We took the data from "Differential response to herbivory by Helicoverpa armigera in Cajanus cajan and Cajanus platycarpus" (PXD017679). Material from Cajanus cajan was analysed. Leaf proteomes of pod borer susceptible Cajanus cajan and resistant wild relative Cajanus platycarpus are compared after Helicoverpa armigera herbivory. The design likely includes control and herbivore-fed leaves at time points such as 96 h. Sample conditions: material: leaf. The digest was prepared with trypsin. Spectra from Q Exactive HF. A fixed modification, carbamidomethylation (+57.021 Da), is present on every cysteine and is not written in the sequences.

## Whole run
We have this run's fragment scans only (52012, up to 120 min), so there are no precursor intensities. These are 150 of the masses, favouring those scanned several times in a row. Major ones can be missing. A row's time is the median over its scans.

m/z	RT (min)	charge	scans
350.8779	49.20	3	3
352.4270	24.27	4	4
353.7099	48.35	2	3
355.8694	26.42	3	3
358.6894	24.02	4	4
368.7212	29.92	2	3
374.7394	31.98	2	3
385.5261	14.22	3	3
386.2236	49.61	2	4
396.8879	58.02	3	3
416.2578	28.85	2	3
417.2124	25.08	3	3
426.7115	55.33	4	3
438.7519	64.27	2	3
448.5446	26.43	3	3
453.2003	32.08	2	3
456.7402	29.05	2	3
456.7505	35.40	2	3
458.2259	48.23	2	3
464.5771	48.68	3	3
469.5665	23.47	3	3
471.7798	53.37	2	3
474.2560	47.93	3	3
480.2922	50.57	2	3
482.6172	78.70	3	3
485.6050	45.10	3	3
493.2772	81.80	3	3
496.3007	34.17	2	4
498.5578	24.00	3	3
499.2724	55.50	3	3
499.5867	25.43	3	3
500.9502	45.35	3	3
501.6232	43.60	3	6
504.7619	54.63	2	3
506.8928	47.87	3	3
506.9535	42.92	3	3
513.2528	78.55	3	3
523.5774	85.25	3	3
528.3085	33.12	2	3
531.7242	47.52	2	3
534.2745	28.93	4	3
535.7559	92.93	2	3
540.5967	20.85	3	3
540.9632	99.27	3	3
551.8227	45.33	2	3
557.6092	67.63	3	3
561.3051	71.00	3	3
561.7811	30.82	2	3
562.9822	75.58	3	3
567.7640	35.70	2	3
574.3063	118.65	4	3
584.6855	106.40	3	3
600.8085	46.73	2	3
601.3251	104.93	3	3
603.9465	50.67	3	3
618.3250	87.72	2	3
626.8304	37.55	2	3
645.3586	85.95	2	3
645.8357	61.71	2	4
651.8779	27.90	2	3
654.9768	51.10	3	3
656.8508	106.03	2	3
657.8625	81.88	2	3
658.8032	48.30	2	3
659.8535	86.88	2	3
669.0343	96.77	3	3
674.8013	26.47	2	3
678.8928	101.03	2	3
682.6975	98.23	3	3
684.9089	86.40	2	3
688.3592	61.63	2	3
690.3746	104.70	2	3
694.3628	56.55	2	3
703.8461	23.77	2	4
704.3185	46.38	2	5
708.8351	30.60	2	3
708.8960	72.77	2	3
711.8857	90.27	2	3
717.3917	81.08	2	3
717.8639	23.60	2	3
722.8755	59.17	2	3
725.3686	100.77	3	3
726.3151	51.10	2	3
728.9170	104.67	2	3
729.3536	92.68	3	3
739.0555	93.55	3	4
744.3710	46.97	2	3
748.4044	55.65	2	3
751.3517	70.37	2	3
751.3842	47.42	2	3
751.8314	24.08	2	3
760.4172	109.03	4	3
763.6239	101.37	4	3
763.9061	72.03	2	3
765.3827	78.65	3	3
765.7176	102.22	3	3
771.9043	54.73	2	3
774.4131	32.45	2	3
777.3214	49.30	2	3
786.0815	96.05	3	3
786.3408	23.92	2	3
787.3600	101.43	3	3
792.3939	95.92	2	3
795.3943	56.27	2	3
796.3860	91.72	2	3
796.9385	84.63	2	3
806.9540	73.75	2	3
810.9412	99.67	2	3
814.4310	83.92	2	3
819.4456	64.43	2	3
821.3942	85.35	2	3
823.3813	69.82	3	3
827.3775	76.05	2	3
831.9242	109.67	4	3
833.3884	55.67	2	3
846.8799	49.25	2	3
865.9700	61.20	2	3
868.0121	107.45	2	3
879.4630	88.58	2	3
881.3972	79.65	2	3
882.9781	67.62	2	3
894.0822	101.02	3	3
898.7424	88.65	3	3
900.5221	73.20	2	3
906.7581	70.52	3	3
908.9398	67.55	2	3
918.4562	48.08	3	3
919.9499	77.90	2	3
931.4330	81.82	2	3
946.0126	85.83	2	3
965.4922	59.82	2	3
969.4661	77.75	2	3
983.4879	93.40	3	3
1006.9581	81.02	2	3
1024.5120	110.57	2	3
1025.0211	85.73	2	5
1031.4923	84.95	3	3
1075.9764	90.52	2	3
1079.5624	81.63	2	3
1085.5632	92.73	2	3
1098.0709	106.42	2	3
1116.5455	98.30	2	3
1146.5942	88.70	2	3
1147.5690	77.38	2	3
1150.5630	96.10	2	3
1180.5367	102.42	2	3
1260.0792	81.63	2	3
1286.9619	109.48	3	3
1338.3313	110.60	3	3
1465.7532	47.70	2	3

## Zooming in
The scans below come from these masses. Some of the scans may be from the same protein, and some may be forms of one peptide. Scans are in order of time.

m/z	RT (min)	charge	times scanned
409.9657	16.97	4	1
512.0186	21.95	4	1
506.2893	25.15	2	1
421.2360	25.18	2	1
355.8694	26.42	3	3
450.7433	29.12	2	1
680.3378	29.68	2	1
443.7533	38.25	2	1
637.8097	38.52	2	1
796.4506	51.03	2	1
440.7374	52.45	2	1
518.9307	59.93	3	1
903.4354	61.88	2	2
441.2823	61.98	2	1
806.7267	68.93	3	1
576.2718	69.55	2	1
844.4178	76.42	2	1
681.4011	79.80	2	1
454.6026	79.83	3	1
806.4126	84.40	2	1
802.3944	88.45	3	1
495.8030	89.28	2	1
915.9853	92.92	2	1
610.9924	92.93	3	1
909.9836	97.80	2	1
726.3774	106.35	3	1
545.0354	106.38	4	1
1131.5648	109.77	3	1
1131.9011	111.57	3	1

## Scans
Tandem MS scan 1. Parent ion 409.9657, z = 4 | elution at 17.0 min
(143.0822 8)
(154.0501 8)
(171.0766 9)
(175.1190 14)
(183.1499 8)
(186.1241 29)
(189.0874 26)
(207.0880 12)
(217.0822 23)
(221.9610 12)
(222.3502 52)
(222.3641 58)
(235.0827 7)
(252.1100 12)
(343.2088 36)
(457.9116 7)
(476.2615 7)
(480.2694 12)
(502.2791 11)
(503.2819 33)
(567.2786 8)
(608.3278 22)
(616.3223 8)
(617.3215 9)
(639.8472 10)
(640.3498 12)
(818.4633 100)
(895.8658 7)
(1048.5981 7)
Annotation: y7 (818.46) | y3 (343.21) | y5 (608.33) | y1 (175.12) | y12^2+ iso1 (640.35) | y4 (480.27) | y12^2+ (639.85) | b2 (143.08) | int. PIQH (476.26)
Top candidate: AASESSTGKPIQHPAR 90%
Source protein: Uncharacterized protein (KK1_045303, A0A151QU94)

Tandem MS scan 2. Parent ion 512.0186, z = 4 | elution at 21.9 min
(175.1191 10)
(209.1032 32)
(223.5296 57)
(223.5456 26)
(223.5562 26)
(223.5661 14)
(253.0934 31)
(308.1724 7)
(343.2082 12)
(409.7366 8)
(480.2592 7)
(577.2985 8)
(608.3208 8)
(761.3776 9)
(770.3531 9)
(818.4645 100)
Compared with scan 1, the neutral mass is about 408.21 Da heavier. The peaks in common include scan 1's y1, y3, y5 and y7.
Annotation: y7 (818.46) | b2 (209.10) | y3 (343.21) | y1 (175.12) | y7^2+ (409.74) | y5 (608.32) | b5 (480.26) | b3 (308.17)
Top candidate: AHVTAASESSTGKPIQHPAR 90%
Source protein: Uncharacterized protein (KK1_045303, A0A151QU94)

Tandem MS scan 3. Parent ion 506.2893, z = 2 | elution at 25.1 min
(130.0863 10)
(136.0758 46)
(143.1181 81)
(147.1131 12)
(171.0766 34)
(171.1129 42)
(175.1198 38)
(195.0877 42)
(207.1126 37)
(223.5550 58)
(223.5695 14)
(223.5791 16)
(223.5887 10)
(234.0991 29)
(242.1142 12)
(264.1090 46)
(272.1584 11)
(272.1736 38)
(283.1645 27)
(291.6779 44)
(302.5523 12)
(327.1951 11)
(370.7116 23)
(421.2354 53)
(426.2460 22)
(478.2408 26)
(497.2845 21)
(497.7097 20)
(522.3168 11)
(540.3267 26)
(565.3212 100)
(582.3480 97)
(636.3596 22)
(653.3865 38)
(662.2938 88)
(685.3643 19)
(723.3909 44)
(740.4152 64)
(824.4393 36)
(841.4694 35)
Annotation: y5-NH3 (565.32) | y5 (582.35) | a2 (143.12) | b8 (740.42) | y8^2+ (421.24) | y5^2+ (291.68) | b8-NH3 (723.39) | b2 (171.11) | y2 (272.17) | y6 (653.39) | y1 (175.12) | y8-NH3 (824.44) | y8 (841.47) | y5-NH3^2+ (283.16) | b8^2+ (370.71) | y6-NH3 (636.36) | precursor-H2O^2+ (497.28) | y6^2+ (327.20) | b3 (272.16)
Top candidate: GLTSAPGRPR 99%
Source protein: peptidylprolyl isomerase (KK1_012281, A0A151TG42)

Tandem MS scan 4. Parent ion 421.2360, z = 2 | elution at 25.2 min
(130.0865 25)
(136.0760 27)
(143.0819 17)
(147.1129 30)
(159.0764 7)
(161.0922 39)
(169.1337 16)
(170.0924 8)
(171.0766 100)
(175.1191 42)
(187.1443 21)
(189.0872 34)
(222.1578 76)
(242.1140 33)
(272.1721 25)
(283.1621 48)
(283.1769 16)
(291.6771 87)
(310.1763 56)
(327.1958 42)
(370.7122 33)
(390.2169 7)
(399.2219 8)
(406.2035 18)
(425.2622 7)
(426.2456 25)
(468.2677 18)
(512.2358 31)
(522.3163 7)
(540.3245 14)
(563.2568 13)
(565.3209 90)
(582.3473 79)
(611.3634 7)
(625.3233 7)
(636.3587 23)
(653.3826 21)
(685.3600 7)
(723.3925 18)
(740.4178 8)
Relative to scan 3, the neutral mass is about 170.11 Da lighter. Recurring here: that scan's y1, y2, y5, y5^2+, y6 and y6^2+.
Annotation: b2-H2O (171.08) | y5-NH3 (565.32) | y5^2+ (291.68) | y5 (582.35) | y5-NH3^2+ (283.16) | y6^2+ (327.20) | y1 (175.12) | a2 (161.09) | b2 (189.09) | y7^2+ (370.71) | b3-H2O (242.11) | y2 (272.17) | y6-NH3 (636.36) | y6 (653.38) | y4-NH3 (468.27) | y7-NH3 (723.39) | y7 (740.42) | int. SA (159.08)
Top candidate: TSAPGRPR 99%
Source protein: peptidylprolyl isomerase (KK1_012281, A0A151TG42)

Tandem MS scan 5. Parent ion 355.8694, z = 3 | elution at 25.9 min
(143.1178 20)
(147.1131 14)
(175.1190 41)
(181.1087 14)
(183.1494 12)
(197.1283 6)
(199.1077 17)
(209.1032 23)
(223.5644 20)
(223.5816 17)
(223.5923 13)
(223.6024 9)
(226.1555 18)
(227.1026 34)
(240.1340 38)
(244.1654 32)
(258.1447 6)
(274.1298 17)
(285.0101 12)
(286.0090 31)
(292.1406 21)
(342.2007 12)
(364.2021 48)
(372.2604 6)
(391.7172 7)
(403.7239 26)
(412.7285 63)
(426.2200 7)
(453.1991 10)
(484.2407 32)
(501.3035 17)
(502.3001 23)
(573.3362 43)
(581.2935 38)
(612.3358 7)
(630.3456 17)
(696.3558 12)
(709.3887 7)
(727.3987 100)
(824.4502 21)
Annotation: y6 (727.40) | y7^2+ (412.73) | y6^2+ (364.20) | int. PPEEK (581.29) | int. PEEK (484.24) | y2 (244.17) | y7-H2O^2+ (403.72) | y7 (824.45) | y2-H2O (226.16) | y5 (630.35) | y4 (501.30) | y1 (147.11) | int. PPEE (453.20) | y5-H2O (612.34) | y6-H2O (709.39) | y3 (372.26)
Top candidate: AGLPPEEKPK 99%
Source protein: peptidylprolyl isomerase (KK1_012281, A0A151TG42)

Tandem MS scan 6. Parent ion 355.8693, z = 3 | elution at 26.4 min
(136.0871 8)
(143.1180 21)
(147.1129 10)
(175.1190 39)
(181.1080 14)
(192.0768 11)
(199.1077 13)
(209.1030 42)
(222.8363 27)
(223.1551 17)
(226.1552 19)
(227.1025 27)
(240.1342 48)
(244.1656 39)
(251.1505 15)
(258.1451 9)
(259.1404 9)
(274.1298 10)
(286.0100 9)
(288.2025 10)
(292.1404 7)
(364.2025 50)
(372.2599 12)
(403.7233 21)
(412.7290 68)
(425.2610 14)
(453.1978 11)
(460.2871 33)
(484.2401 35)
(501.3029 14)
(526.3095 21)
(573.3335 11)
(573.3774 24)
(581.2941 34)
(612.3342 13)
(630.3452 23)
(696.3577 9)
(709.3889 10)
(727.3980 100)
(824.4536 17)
The same precursor as scan 5. Recurring here: that scan's y2, y3, y4, y5, y6, y6^2+, y7 and y7^2+.
Annotation: y6 (727.40) | y7^2+ (412.73) | y6^2+ (364.20) | int. EK-H2O (240.13) | y2 (244.17) | int. PEEK (484.24) | int. PPEEK (581.29) | int. PE (227.10) | y5 (630.35) | y7-H2O^2+ (403.72) | y2-H2O (226.16) | y7 (824.45) | y4 (501.30) | y5-H2O (612.33) | int. PE-CO (199.11) | y3 (372.26) | int. PPEE (453.20) | y6-H2O (709.39) | y1 (147.11) | int. EK (258.15)
Top candidate: AGLPPEEKPK 99%
Source protein: peptidylprolyl isomerase (KK1_012281, A0A151TG42)

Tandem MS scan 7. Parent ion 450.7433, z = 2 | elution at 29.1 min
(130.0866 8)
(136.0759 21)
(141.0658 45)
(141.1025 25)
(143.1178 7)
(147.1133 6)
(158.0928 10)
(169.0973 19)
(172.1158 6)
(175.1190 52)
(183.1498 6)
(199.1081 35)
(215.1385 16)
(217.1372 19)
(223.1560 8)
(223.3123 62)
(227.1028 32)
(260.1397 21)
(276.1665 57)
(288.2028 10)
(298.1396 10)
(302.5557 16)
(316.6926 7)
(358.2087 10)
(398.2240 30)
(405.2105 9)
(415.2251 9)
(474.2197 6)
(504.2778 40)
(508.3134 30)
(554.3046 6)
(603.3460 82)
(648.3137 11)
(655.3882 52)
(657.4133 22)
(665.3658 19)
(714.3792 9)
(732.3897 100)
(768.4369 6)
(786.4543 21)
Annotation: y6 (732.39) | y5 (603.35) | y2 (276.17) | y1 (175.12) | y4 (504.28) | int. PE-CO (199.11) | int. PE (227.10) | a2 (141.10) | b2 (169.10) | y1-NH3 (158.09) | b3 (298.14) | y6-H2O (714.38) | y3 (405.21) | y7^2+ (415.23)
Top candidate: APEVVETR 99%
Source protein: Inactive receptor kinase At2g26730 family (KK1_001896, A0A151SLL9)

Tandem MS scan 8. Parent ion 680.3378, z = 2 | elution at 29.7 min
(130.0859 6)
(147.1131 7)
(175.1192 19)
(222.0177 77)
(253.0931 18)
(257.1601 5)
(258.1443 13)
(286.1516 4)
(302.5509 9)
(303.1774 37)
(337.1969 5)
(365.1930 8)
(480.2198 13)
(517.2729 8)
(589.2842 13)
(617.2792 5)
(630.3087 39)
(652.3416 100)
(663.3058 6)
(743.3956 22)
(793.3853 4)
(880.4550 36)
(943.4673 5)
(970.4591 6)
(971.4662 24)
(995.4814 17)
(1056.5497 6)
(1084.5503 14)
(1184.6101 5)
Annotation: y6 (630.31) | y8 (880.46) | y7 (743.40) | y1 (175.12) | y9 (995.48) | b5 (480.22) | a6 (589.28) | b4 (365.19) | b6 (617.28) | a4 (337.20)
Top candidate: GGIHDHIGGGFHR 90%
Source protein: Spermatogenesis-associated protein 20-like TRX domain-containing protein (KK1_010582, A0A151TW87)

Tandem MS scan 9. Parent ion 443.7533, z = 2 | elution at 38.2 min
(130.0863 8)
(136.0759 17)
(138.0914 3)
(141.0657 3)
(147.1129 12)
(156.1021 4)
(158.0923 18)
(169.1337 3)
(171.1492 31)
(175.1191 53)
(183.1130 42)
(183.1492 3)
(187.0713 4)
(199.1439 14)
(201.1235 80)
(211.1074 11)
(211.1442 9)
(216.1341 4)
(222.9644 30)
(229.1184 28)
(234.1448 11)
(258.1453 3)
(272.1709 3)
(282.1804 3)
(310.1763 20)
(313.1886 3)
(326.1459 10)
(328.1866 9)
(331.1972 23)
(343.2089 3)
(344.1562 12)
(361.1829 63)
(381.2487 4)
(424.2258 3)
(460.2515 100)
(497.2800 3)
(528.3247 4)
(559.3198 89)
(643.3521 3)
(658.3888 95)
Annotation: y4 (460.25) | y6 (658.39) | y5 (559.32) | a2 (201.12) | y3 (361.18) | y1 (175.12) | int. VV-CO (171.15) | b2 (229.12) | b3-H2O (310.18) | y1-NH3 (158.09) | int. VV (199.14) | y3-NH3 (344.16) | b2-H2O (211.11) | b3 (328.19) | int. GE (187.07)
Top candidate: EVVVVGER 99%
Source protein: Spermatogenesis-associated protein 20-like TRX domain-containing protein (KK1_010582, A0A151TW87)

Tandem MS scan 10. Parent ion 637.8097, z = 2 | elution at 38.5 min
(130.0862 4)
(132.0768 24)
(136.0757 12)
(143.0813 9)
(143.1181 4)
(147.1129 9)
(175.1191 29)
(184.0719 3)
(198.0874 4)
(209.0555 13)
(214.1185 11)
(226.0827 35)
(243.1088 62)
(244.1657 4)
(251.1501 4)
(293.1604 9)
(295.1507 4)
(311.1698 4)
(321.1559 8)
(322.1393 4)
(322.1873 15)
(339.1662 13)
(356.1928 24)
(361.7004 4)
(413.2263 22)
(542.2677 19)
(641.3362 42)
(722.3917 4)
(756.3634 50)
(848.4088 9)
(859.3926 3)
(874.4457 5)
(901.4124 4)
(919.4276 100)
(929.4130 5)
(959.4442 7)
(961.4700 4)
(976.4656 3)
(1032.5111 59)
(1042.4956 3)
Annotation: y7 (919.43) | b2 (243.11) | y8 (1032.51) | y6 (756.36) | y5 (641.34) | b2-NH3 (226.08) | y1 (175.12) | b3 (356.19) | y3 (413.23) | y4 (542.27) | b3-NH3 (339.17) | imm(Y) (136.08) | y2-NH3 (295.15) | y7-H2O (901.41)
Top candidate: NQLYN(+0.98)VETHR 99%
Source protein: Spermatogenesis-associated protein 20-like TRX domain-containing protein (KK1_010582, A0A151TW87)

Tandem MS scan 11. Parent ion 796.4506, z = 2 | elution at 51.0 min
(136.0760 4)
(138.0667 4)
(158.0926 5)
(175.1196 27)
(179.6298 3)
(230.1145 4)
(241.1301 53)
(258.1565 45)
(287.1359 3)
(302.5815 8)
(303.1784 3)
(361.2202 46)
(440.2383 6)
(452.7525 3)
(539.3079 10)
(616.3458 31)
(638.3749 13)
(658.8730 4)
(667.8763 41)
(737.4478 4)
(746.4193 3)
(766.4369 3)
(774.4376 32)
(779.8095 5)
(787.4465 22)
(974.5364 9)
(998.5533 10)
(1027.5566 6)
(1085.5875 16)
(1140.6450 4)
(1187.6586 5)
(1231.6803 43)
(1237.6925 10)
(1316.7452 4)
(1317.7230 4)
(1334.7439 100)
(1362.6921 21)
Annotation: y12 (1334.74) | b2-NH3 (241.13) | y3 (361.22) | b2 (258.16) | b11 (1231.68) | y12^2+ (667.88) | b11^2+ (616.35) | y1 (175.12) | precursor-H2O^2+ (787.45) | y11 (1237.69) | y9 (1027.56) | y1-NH3 (158.09) | y12-H2O (1316.75) | y10 (1140.65) | y12-NH3 (1317.72) | y12-H2O^2+ (658.87) | b8^2+ (452.75)
Top candidate: TRPPITTHVLDVSR 99%
Source protein: Uncharacterized protein (KK1_045303, A0A151QU94)

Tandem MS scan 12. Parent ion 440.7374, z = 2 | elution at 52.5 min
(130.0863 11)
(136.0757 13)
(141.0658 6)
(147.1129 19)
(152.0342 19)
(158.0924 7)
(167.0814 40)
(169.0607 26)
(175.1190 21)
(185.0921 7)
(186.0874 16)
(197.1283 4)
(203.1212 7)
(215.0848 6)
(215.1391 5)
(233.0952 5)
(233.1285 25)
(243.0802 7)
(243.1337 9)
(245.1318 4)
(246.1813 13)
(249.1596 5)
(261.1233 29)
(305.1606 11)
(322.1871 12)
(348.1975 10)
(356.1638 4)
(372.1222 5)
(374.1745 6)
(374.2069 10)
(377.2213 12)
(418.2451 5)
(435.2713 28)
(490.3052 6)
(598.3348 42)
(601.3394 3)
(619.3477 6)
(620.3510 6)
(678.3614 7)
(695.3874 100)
Annotation: y5 (695.39) | y4 (598.33) | int. PY (261.12) | y3 (435.27) | b2-NH3 (169.06) | int. PY-CO (233.13) | y1 (175.12) | b2 (186.09) | imm(Y) (136.08) | y2 (322.19) | y2-NH3 (305.16) | int. PYI (374.21) | y5^2+ (348.20) | a2 (158.09) | y5-NH3 (678.36) | y3-NH3 (418.25)
Top candidate: GQPYIFR 99%
Source protein: peptidylprolyl isomerase (KK1_012281, A0A151TG42)

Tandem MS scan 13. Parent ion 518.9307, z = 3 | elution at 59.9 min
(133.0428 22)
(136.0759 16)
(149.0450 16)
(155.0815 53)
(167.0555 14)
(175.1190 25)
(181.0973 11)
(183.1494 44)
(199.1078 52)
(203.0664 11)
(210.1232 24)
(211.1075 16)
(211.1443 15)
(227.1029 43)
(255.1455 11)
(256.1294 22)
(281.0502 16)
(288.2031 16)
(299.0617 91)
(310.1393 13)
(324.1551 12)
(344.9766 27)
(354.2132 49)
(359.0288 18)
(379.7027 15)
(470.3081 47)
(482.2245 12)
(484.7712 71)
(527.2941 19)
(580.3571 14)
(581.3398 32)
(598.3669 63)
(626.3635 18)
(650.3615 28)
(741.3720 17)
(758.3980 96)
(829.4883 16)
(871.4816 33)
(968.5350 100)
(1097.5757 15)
Annotation: none
Top candidate: unidentified

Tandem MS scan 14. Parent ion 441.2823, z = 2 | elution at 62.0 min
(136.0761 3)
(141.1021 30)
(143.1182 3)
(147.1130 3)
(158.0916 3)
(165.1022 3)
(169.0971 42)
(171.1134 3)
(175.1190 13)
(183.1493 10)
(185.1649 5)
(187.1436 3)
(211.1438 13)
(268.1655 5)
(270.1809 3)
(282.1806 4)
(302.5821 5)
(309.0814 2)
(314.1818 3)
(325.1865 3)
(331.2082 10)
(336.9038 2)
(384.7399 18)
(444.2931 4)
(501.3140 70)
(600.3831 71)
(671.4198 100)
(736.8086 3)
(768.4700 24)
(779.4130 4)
Annotation: y7 (671.42) | y6 (600.38) | y5 (501.31) | int. PA (169.10) | int. PA-CO (141.10) | y8 (768.47) | y8^2+ (384.74) | y1 (175.12) | b2 (211.14) | y3 (331.21) | a2 (183.15) | int. PAV (268.17) | b3 (282.18) | y4 (444.29) | int. PAVG (325.19) | y1-NH3 (158.09) | int. AV-CO (143.12) | int. VGL (270.18) | y3-NH3 (314.18) | int. AV (171.11)
Top candidate: LPAVGLVGR 99%
Source protein: Inactive receptor kinase At2g26730 family (KK1_001896, A0A151SLL9)

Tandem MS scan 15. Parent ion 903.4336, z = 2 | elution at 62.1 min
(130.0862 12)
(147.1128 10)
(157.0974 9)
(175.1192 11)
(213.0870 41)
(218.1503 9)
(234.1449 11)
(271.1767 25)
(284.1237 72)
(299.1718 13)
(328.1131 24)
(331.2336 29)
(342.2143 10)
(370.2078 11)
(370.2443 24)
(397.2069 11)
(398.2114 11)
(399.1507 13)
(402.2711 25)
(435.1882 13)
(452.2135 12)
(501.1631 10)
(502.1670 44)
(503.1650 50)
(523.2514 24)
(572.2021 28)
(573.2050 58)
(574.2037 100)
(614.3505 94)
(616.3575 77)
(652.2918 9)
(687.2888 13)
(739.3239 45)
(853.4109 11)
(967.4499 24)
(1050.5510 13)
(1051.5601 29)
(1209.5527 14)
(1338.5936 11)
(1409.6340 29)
Annotation: none
Top candidate: unknown

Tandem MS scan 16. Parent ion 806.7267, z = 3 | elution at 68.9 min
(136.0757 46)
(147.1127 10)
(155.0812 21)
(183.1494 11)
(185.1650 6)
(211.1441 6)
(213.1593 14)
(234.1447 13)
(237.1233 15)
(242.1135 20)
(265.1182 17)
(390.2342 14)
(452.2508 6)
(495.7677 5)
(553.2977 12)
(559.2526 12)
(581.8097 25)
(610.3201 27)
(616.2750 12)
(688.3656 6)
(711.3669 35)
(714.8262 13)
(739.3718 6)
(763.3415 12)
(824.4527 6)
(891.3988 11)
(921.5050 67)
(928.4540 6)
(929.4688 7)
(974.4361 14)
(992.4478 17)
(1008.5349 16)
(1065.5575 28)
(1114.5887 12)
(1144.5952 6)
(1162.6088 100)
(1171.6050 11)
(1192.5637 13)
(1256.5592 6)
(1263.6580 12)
Annotation: none
Top candidate: unknown

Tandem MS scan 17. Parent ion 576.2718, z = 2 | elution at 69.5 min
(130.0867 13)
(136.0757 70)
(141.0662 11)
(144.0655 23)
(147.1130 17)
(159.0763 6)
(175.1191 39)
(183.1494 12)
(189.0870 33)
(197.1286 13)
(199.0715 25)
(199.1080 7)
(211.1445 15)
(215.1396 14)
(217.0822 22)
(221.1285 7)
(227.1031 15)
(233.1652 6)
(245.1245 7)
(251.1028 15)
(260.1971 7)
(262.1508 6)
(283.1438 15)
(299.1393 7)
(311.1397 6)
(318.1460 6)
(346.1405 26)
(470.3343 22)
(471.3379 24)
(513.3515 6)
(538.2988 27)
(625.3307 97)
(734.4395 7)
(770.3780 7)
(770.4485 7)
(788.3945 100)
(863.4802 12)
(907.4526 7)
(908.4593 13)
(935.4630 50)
Annotation: y6 (788.39) | y5 (625.33) | imm(Y) (136.08) | y7 (935.46) | y1 (175.12) | a2 (189.09) | y4 (538.30) | b3-H2O (346.14) | b2-H2O (199.07) | b2 (217.08) | int. YS (251.10) | int. FY-CO (283.14) | y6-H2O (770.38) | y2-NH3 (245.12) | y2 (262.15) | int. FY (311.14)
Top candidate: DTFYSYISR 99%
Source protein: Spermatogenesis-associated protein 20-like TRX domain-containing protein (KK1_010582, A0A151TW87)

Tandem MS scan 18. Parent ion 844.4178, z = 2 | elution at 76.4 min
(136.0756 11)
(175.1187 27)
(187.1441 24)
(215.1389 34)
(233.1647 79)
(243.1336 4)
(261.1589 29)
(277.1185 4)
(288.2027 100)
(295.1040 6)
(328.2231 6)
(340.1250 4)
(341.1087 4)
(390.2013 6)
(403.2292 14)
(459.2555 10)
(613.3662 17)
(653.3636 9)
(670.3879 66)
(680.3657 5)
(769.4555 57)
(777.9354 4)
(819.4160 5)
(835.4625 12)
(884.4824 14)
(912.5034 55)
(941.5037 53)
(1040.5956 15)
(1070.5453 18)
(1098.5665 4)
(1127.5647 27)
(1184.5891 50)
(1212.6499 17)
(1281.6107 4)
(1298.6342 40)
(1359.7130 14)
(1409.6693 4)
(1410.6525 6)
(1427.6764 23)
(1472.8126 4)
Annotation: y2 (288.20) | a2 (233.16) | y6 (670.39) | y7 (769.46) | y9 (941.50) | y12 (1184.59) | y13 (1298.63) | int. LE-CO (215.14) | b2 (261.16) | y1 (175.12) | y11 (1127.56) | y14 (1427.68) | y10 (1070.55) | y5 (613.37) | y3 (403.23) | y8 (884.48) | y6-NH3 (653.36) | b3 (390.20) | y14-NH3 (1410.65) | y13-NH3 (1281.61) | y14-H2O (1409.67) | int. LE (243.13)
Top candidate: FLENGGEGDVGPIDLR 99%
Source protein: Licodione synthase (KK1_050199, A0A151UE11)

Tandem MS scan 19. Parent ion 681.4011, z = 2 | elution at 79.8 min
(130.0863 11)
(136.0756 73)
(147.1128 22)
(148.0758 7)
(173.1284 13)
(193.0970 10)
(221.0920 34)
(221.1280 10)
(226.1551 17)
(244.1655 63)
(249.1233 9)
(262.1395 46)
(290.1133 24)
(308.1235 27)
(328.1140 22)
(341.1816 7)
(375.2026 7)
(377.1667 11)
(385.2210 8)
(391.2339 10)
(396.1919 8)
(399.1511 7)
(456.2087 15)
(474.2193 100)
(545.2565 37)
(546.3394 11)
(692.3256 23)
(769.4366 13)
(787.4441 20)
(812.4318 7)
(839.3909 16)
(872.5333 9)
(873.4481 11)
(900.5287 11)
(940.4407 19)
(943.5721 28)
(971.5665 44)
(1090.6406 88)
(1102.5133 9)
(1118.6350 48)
Annotation: a10 (1090.64) | imm(Y) (136.08) | y2 (244.17) | b10 (1118.64) | b9 (971.57) | a9 (943.57) | y1 (147.11) | b7 (787.44) | y2-H2O (226.16) | b7-H2O (769.44) | y1-NH3 (130.09) | b8 (900.53) | b4 (546.34) | y3 (391.23) | a8 (872.53) | b7-H2O^2+ (385.22)
Top candidate: RLYIPGSLAFPK 99%
Source protein: peptidylprolyl isomerase (KK1_012281, A0A151TG42)

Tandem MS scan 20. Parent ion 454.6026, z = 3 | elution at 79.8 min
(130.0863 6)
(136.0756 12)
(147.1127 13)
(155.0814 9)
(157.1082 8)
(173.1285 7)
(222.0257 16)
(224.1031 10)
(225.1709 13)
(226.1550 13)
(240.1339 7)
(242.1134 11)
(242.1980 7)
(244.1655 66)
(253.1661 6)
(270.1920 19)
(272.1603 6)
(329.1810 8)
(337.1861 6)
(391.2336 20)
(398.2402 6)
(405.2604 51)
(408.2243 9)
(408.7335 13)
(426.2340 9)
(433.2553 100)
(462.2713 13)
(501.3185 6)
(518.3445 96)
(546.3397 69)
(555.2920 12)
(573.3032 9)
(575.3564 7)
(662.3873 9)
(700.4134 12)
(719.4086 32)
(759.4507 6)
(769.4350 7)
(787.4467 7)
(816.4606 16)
The same neutral mass as scan 19, in a different charge state and at about the same time. Shared peaks include that scan's b4, b7, y1, y2 and y3.
Annotation: b3 (433.26) | a4 (518.34) | b4 (546.34) | y2 (244.17) | a3 (405.26) | y7 (719.41) | y3 (391.23) | b2 (270.19) | y8 (816.46) | y2-H2O (226.16) | y1 (147.11) | y4 (462.27) | y8^2+ (408.73) | imm(Y) (136.08) | b6 (700.41) | int. PGS (242.11) | int. PGS-H2O (224.10) | y6 (662.39) | int. PGSLA (426.23) | int. PGSLAF (573.30) | int. PG (155.08) | int. GSLA (329.18) | a2 (242.20) | b7 (787.45) | y5 (575.36) | b7-H2O (769.44) | y1-NH3 (130.09) | int. SLA (272.16) | b2-NH3 (253.17) | a7 (759.45)
Top candidate: RLYIPGSLAFPK 99%
Source protein: peptidylprolyl isomerase (KK1_012281, A0A151TG42)

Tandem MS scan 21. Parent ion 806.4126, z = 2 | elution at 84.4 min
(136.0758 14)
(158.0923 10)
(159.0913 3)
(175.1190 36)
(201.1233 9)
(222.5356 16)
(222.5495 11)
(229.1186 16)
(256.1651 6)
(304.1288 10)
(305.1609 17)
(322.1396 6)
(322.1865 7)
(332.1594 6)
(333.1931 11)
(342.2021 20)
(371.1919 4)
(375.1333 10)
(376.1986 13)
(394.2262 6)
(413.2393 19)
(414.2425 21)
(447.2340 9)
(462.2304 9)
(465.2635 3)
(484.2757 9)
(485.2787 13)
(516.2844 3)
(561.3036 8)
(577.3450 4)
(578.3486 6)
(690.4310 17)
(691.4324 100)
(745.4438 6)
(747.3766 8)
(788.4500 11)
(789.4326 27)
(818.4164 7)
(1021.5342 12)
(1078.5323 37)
Annotation: y10 (1078.53) | imm(Y) (136.08) | y5 (462.23) | y7 (747.38) | y6 (561.30) | y8 (818.42) | imm(W) (159.09) | b5-H2O (516.28)
Top candidate: VGYTLPYAWVGNSGK 90%
Source protein: Protein EXORDIUM-like 5 (KK1_007317, A0A151U5R6)

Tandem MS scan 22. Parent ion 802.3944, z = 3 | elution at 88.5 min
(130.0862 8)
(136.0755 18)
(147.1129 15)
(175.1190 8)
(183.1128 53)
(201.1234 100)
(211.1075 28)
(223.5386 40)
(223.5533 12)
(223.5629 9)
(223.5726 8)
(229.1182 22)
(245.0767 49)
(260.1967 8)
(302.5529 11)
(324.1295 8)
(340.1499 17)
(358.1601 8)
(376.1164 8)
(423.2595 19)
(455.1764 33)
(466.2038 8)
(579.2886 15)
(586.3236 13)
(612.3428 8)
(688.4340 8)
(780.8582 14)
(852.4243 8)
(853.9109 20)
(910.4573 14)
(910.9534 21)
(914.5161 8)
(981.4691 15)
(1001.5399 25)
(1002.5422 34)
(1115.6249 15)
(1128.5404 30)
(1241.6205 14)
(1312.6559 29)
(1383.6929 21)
Annotation: a2 (201.12) | int. ED (245.08) | b4-H2O (455.18) | y8 (1128.54) | y10 (1312.66) | b2-H2O (211.11) | b2 (229.12) | y15^2+ iso1 (910.95) | y11 (1383.69) | y14^2+ (853.91) | y3 (423.26) | imm(Y) (136.08) | b3-H2O (340.15) | y7 (981.47) | y1 (147.11) | y15^2+ (910.46) | y9 (1241.62) | y4 (586.32) | y1-NH3 (130.09) | int. GEH (324.13) | y2 (260.20) | b3 (358.16) | y6 (852.42)
Top candidate: EVEDILGEHAALFEEHYYIK 99%
Source protein: Spermatogenesis-associated protein 20-like TRX domain-containing protein (KK1_010582, A0A151TW87)

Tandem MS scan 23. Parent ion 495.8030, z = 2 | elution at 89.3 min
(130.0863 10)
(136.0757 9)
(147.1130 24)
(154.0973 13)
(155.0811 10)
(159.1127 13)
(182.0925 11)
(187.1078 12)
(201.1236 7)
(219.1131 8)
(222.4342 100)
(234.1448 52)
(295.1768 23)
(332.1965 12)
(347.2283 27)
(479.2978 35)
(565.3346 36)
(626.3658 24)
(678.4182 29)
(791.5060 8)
Annotation: y2 (234.14) | y5 (565.33) | b5-H2O (479.30) | y6 (678.42) | y3 (347.23) | y1 (147.11) | b6-H2O (626.37) | b3-H2O (295.18) | int. LAF (332.20) | b2-H2O (182.09) | y1-NH3 (130.09) | int. AF (219.11) | y7 (791.51) | int. LS (201.12)
Top candidate: QALLAFLSK 99%
Source protein: Inactive receptor kinase At2g26730 family (KK1_001896, A0A151SLL9)

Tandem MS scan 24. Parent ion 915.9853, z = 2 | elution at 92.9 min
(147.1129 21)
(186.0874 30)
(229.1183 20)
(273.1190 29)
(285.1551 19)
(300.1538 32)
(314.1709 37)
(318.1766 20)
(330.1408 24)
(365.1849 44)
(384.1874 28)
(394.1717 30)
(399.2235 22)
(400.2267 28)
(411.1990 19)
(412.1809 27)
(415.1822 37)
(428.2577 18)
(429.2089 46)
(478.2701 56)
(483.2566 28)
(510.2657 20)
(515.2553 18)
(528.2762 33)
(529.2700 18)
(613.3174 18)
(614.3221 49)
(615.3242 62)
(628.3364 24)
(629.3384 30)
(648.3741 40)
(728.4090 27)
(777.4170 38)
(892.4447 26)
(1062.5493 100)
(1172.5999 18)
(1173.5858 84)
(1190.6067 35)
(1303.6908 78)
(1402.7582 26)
Annotation: y10 (1062.55) | y11-NH3 (1173.59) | y12 (1303.69) | y4 (478.27) | b5 (429.21) | y3 (365.18) | y6 (648.37) | y7 (777.42) | int. GLDE (415.18) | y11 (1190.61) | b6 (528.28) | int. EGI (300.15) | int. GQ (186.09) | int. SGQ (273.12) | b5-NH3 (412.18) | y8 (892.44) | y13 (1402.76) | int. GSGQ (330.14) | y1 (147.11) | int. LD (229.12) | b6-H2O (510.27) | int. GQV (285.16) | b5-H2O (411.20) | y11-H2O (1172.60)
Top candidate: VGSGQVIQGLDEGILSMK 99%
Source protein: peptidylprolyl isomerase (KK1_012281, A0A151TG42)

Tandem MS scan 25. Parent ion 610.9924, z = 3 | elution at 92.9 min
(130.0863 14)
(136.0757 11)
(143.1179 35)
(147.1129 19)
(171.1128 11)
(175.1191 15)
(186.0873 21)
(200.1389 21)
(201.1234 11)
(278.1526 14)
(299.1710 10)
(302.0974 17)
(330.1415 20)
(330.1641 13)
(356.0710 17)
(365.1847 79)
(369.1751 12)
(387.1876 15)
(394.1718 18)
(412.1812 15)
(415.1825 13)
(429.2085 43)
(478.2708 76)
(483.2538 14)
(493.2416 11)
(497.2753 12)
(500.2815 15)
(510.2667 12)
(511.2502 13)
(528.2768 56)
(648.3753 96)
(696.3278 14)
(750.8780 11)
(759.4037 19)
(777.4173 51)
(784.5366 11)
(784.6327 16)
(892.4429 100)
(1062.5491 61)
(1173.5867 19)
The same neutral mass as scan 24, in a different charge state and at about the same time. Recurring here: that scan's b6, y1, y3, y4, y6, y7, y8 and y10.
Annotation: y8 (892.44) | y6 (648.38) | y3 (365.18) | y4 (478.27) | y10 (1062.55) | b6 (528.28) | y7 (777.42) | b5 (429.21) | int. GL-CO (143.12) | int. GQ (186.09) | int. GSGQ (330.14) | y11-NH3 (1173.59) | y7-H2O (759.40) | y1 (147.11) | int. DEG (302.10) | a6 (500.28) | b5-NH3 (412.18) | y1-NH3 (130.09) | y2 (278.15) | b6-NH3 (511.25) | int. GLDE (415.18) | b6-H2O (510.27) | int. GL (171.11) | int. LS (201.12) | int. IQG (299.17)
Top candidate: VGSGQVIQGLDEGILSMK 99%
Source protein: peptidylprolyl isomerase (KK1_012281, A0A151TG42)

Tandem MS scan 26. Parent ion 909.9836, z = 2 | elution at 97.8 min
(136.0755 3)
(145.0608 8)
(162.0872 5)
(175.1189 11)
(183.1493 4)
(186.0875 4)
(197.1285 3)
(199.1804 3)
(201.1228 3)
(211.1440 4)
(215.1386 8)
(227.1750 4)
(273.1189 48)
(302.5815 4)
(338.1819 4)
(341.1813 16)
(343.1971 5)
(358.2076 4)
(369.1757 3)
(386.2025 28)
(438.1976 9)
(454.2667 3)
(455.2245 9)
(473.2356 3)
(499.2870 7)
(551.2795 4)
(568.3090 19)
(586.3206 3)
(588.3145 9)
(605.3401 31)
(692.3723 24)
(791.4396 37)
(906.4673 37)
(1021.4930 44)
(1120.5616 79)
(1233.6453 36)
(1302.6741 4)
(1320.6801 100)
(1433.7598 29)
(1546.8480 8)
Annotation: y12 (1320.68) | y10 (1120.56) | b3 (273.12) | y9 (1021.49) | y7 (791.44) | y8 (906.47) | y11 (1233.65) | y5 (605.34) | y13 (1433.76) | b4 (386.20) | y6 (692.37) | b6-H2O (568.31) | int. VSPG (341.18) | y1 (175.12) | y5-NH3 (588.31) | b2 (145.06) | y14 (1546.85) | b5 (499.29) | y2 (338.18) | y12-H2O (1302.67) | int. GQ (186.09) | a4 (358.21) | int. LL (227.18) | imm(Y) (136.08) | int. LS (201.12) | int. LL-CO (199.18) | b4-NH3 (369.18) | b6 (586.32)
Top candidate: SGQLLSIVDDVSPGIYR 99%
Source protein: Uncharacterized protein (KK1_045303, A0A151QU94)

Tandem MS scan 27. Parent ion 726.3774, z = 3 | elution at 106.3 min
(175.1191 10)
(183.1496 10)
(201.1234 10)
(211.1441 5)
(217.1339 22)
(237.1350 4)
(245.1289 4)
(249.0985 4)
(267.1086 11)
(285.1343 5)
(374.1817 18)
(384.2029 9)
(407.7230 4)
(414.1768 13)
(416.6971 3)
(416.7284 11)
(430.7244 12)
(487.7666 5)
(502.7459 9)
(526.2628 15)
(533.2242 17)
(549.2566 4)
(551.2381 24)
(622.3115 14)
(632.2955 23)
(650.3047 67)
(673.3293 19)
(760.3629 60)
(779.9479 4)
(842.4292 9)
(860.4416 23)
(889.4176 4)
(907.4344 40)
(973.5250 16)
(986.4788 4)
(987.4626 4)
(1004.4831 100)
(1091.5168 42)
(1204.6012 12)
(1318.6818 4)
Annotation: y8 (1004.48) | b5 (650.30) | y6 (760.36) | y9 (1091.52) | y7 (907.43) | b4 (551.24) | b5-H2O (632.30) | b7 (860.44) | int. PF-CO (217.13) | y5 (673.33) | b6^2+ (374.18) | b4-H2O (533.22) | b8 (973.53) | y4 (526.26) | a5 (622.31) | b3 (414.18) | b7^2+ (430.72) | y10 (1204.60) | b2 (267.11) | y1 (175.12) | int. PL-CO (183.15) | int. LS (201.12) | y8^2+ (502.75) | b7-H2O (842.43) | int. FHV (384.20) | int. HF (285.13) | int. PL (211.14) | y8-NH3 (987.46) | y7-H2O (889.42) | b2-H2O (249.10) | int. PF (245.13) | int. HV (237.14) | y8-H2O (986.48)
Top candidate: EHFHVPLLLSPFSFSTYR 99%
Source protein: Uncharacterized protein (KK1_045303, A0A151QU94)

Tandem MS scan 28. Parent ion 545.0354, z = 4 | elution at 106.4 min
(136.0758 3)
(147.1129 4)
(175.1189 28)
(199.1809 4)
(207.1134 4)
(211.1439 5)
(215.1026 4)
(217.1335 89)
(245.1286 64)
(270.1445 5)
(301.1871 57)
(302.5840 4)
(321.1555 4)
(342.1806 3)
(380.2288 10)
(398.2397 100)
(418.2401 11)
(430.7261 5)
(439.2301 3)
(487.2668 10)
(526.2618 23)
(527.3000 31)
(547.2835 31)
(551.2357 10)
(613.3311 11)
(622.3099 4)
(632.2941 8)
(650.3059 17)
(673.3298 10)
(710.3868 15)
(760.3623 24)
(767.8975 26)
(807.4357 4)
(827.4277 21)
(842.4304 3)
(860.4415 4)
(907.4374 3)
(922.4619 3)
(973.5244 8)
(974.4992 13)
The same neutral mass as scan 27, at another charge and at about the same time. The peaks in common include that scan's b7, b7^2+, b8, y1, y4, y5, y6 and y7.
Annotation: y1 (175.12) | y6 (760.36) | y4 (526.26) | b5 (650.31) | b8^2+ (487.27) | y5 (673.33) | b4 (551.24) | b8 (973.52) | b5-H2O (632.29) | b7^2+ (430.73) | b7 (860.44) | a5 (622.31) | y2-NH3 (321.16) | y7 (907.44) | imm(Y) (136.08) | y3 (439.23) | b7-H2O (842.43)
Top candidate: EHFHVPLLLSPFSFSTYR 99%
Source protein: Uncharacterized protein (KK1_045303, A0A151QU94)

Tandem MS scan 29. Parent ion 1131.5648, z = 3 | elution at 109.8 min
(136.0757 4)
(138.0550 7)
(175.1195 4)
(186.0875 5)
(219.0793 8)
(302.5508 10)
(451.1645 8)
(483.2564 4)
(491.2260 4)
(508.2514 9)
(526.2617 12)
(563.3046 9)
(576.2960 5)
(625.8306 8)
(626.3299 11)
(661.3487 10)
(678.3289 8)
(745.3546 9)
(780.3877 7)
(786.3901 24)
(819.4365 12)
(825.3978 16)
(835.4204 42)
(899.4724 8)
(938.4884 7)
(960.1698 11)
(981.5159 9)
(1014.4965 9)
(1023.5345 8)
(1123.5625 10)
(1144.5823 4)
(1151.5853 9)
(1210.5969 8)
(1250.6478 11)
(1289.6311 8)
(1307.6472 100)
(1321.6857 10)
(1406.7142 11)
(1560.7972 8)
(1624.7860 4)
Annotation: y12 (1307.65) | y7 (825.40) | b6 (526.26) | b9 (819.44) | int. PPVGFQ (626.33) | y13 (1406.71) | b13 (1250.65) | b14 (1321.69) | y10 (1123.56) | y5 (563.30) | b12 (1151.59) | b6-H2O (508.25) | y6 (678.33) | b11 (1023.53) | int. AM(+15.99) (219.08) | y11 (1210.60) | y15-CH4SO (1560.80) | y12-H2O (1289.63) | y8 (938.49) | int. GQ (186.09) | imm(Y) (136.08) | int. PSGQI (483.26) | y15 (1624.79)
Top candidate: VGQGPSPPVGFQVAANYVAM(+15.99)VPSGQIFDSSLEK 90%
Source protein: peptidylprolyl isomerase (KK1_012281, A0A151TG42)

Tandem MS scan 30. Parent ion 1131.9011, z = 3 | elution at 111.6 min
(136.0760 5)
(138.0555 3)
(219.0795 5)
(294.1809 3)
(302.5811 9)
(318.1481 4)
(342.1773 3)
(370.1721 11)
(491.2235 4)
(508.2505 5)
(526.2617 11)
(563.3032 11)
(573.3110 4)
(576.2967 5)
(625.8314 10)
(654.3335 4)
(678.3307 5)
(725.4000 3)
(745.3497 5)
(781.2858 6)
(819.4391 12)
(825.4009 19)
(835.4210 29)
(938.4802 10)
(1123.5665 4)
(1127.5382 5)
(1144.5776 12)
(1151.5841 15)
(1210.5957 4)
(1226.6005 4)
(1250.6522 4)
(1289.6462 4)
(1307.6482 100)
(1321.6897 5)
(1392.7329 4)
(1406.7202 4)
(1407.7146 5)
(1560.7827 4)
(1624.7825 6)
Annotation: y12 (1307.65) | y7 (825.40) | b12 (1151.58) | b9 (819.44) | int. QGPS (370.17) | b6 (526.26) | y5 (563.30) | y8 (938.48) | y15 (1624.78) | y6 (678.33) | int. AM(+15.99) (219.08) | b6-H2O (508.25) | b14 (1321.69) | y13 iso1 (1407.71) | imm(Y) (136.08) | y12-H2O (1289.65) | y13 (1406.72) | y10 (1123.57) | b13 (1250.65) | y15-CH4SO (1560.78) | int. VAM(+15.99) (318.15) | y12^2+ (654.33) | y11 (1210.60) | b15 (1392.73) | b4 (342.18) | int. PPV (294.18)
Top candidate: VGQGPSPPVGFQVAANYVAM(+15.99)VPSGQIFDSSLEK picked at isotope +1 99%
Source protein: peptidylprolyl isomerase (KK1_012281, A0A151TG42)

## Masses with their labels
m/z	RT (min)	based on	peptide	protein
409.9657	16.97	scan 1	AASESSTGKPIQHPAR	Uncharacterized protein (A0A151QU94)
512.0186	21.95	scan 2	AHVTAASESSTGKPIQHPAR	Uncharacterized protein (A0A151QU94)
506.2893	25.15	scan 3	GLTSAPGRPR	peptidylprolyl isomerase (A0A151TG42)
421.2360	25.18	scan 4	TSAPGRPR	peptidylprolyl isomerase (A0A151TG42)
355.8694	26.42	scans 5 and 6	AGLPPEEKPK	peptidylprolyl isomerase (A0A151TG42)
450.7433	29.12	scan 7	APEVVETR	Inactive receptor kinase At2g26730 family (A0A151SLL9)
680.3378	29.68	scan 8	GGIHDHIGGGFHR	Spermatogenesis-associated protein 20-like TRX domain-containing protein (A0A151TW87)
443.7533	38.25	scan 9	EVVVVGER	Spermatogenesis-associated protein 20-like TRX domain-containing protein (A0A151TW87)
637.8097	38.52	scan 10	NQLYN(+0.98)VETHR	Spermatogenesis-associated protein 20-like TRX domain-containing protein (A0A151TW87)
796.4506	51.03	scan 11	TRPPITTHVLDVSR	Uncharacterized protein (A0A151QU94)
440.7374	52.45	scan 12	GQPYIFR	peptidylprolyl isomerase (A0A151TG42)
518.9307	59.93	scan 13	unlabelled	-
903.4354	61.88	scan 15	unlabelled	-
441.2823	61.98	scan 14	LPAVGLVGR	Inactive receptor kinase At2g26730 family (A0A151SLL9)
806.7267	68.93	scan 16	unlabelled	-
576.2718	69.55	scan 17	DTFYSYISR	Spermatogenesis-associated protein 20-like TRX domain-containing protein (A0A151TW87)
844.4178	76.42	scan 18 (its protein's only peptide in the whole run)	FLENGGEGDVGPIDLR	Licodione synthase (A0A151UE11) (rests on one peptide)
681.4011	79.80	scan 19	RLYIPGSLAFPK	peptidylprolyl isomerase (A0A151TG42)
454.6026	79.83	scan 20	RLYIPGSLAFPK	peptidylprolyl isomerase (A0A151TG42)
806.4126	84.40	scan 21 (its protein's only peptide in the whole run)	VGYTLPYAWVGNSGK	Protein EXORDIUM-like 5 (A0A151U5R6) (rests on one peptide)
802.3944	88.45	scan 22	EVEDILGEHAALFEEHYYIK	Spermatogenesis-associated protein 20-like TRX domain-containing protein (A0A151TW87)
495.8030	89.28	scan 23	QALLAFLSK	Inactive receptor kinase At2g26730 family (A0A151SLL9)
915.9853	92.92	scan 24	VGSGQVIQGLDEGILSMK	peptidylprolyl isomerase (A0A151TG42)
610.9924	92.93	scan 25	VGSGQVIQGLDEGILSMK	peptidylprolyl isomerase (A0A151TG42)
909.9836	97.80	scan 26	SGQLLSIVDDVSPGIYR	Uncharacterized protein (A0A151QU94)
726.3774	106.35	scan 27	EHFHVPLLLSPFSFSTYR	Uncharacterized protein (A0A151QU94)
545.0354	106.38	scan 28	EHFHVPLLLSPFSFSTYR	Uncharacterized protein (A0A151QU94)
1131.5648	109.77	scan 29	VGQGPSPPVGFQVAANYVAM(+15.99)VPSGQIFDSSLEK	peptidylprolyl isomerase (A0A151TG42)
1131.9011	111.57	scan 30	VGQGPSPPVGFQVAANYVAM(+15.99)VPSGQIFDSSLEK picked at isotope +1	peptidylprolyl isomerase (A0A151TG42)

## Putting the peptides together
- Scans 1, 2, 11, 26, 27 and 28: 5 peptides of Uncharacterized protein (KK1_045303, A0A151QU94). These scans cover residues 189-222, 267-283 and 313-330 of its 332 residues.
- Scans 3, 4, 5, 6, 12, 19, 20, 24, 25, 29 and 30: 7 peptides of peptidylprolyl isomerase (KK1_012281, A0A151TG42). These scans cover residues 84-93, 121-178 and 184-205 of its 229 residues.
- Scans 7, 14 and 23: 3 peptides of Inactive receptor kinase At2g26730 family (KK1_001896, A0A151SLL9). These scans cover residues 27-35, 70-78 and 472-479 of its 615 residues.
- Scans 8, 9, 10, 17 and 22: 5 peptides of Spermatogenesis-associated protein 20-like TRX domain-containing protein (KK1_010582, A0A151TW87). These scans cover residues 257-269, 304-312, 358-377, 500-509 and 657-664 of its 753 residues.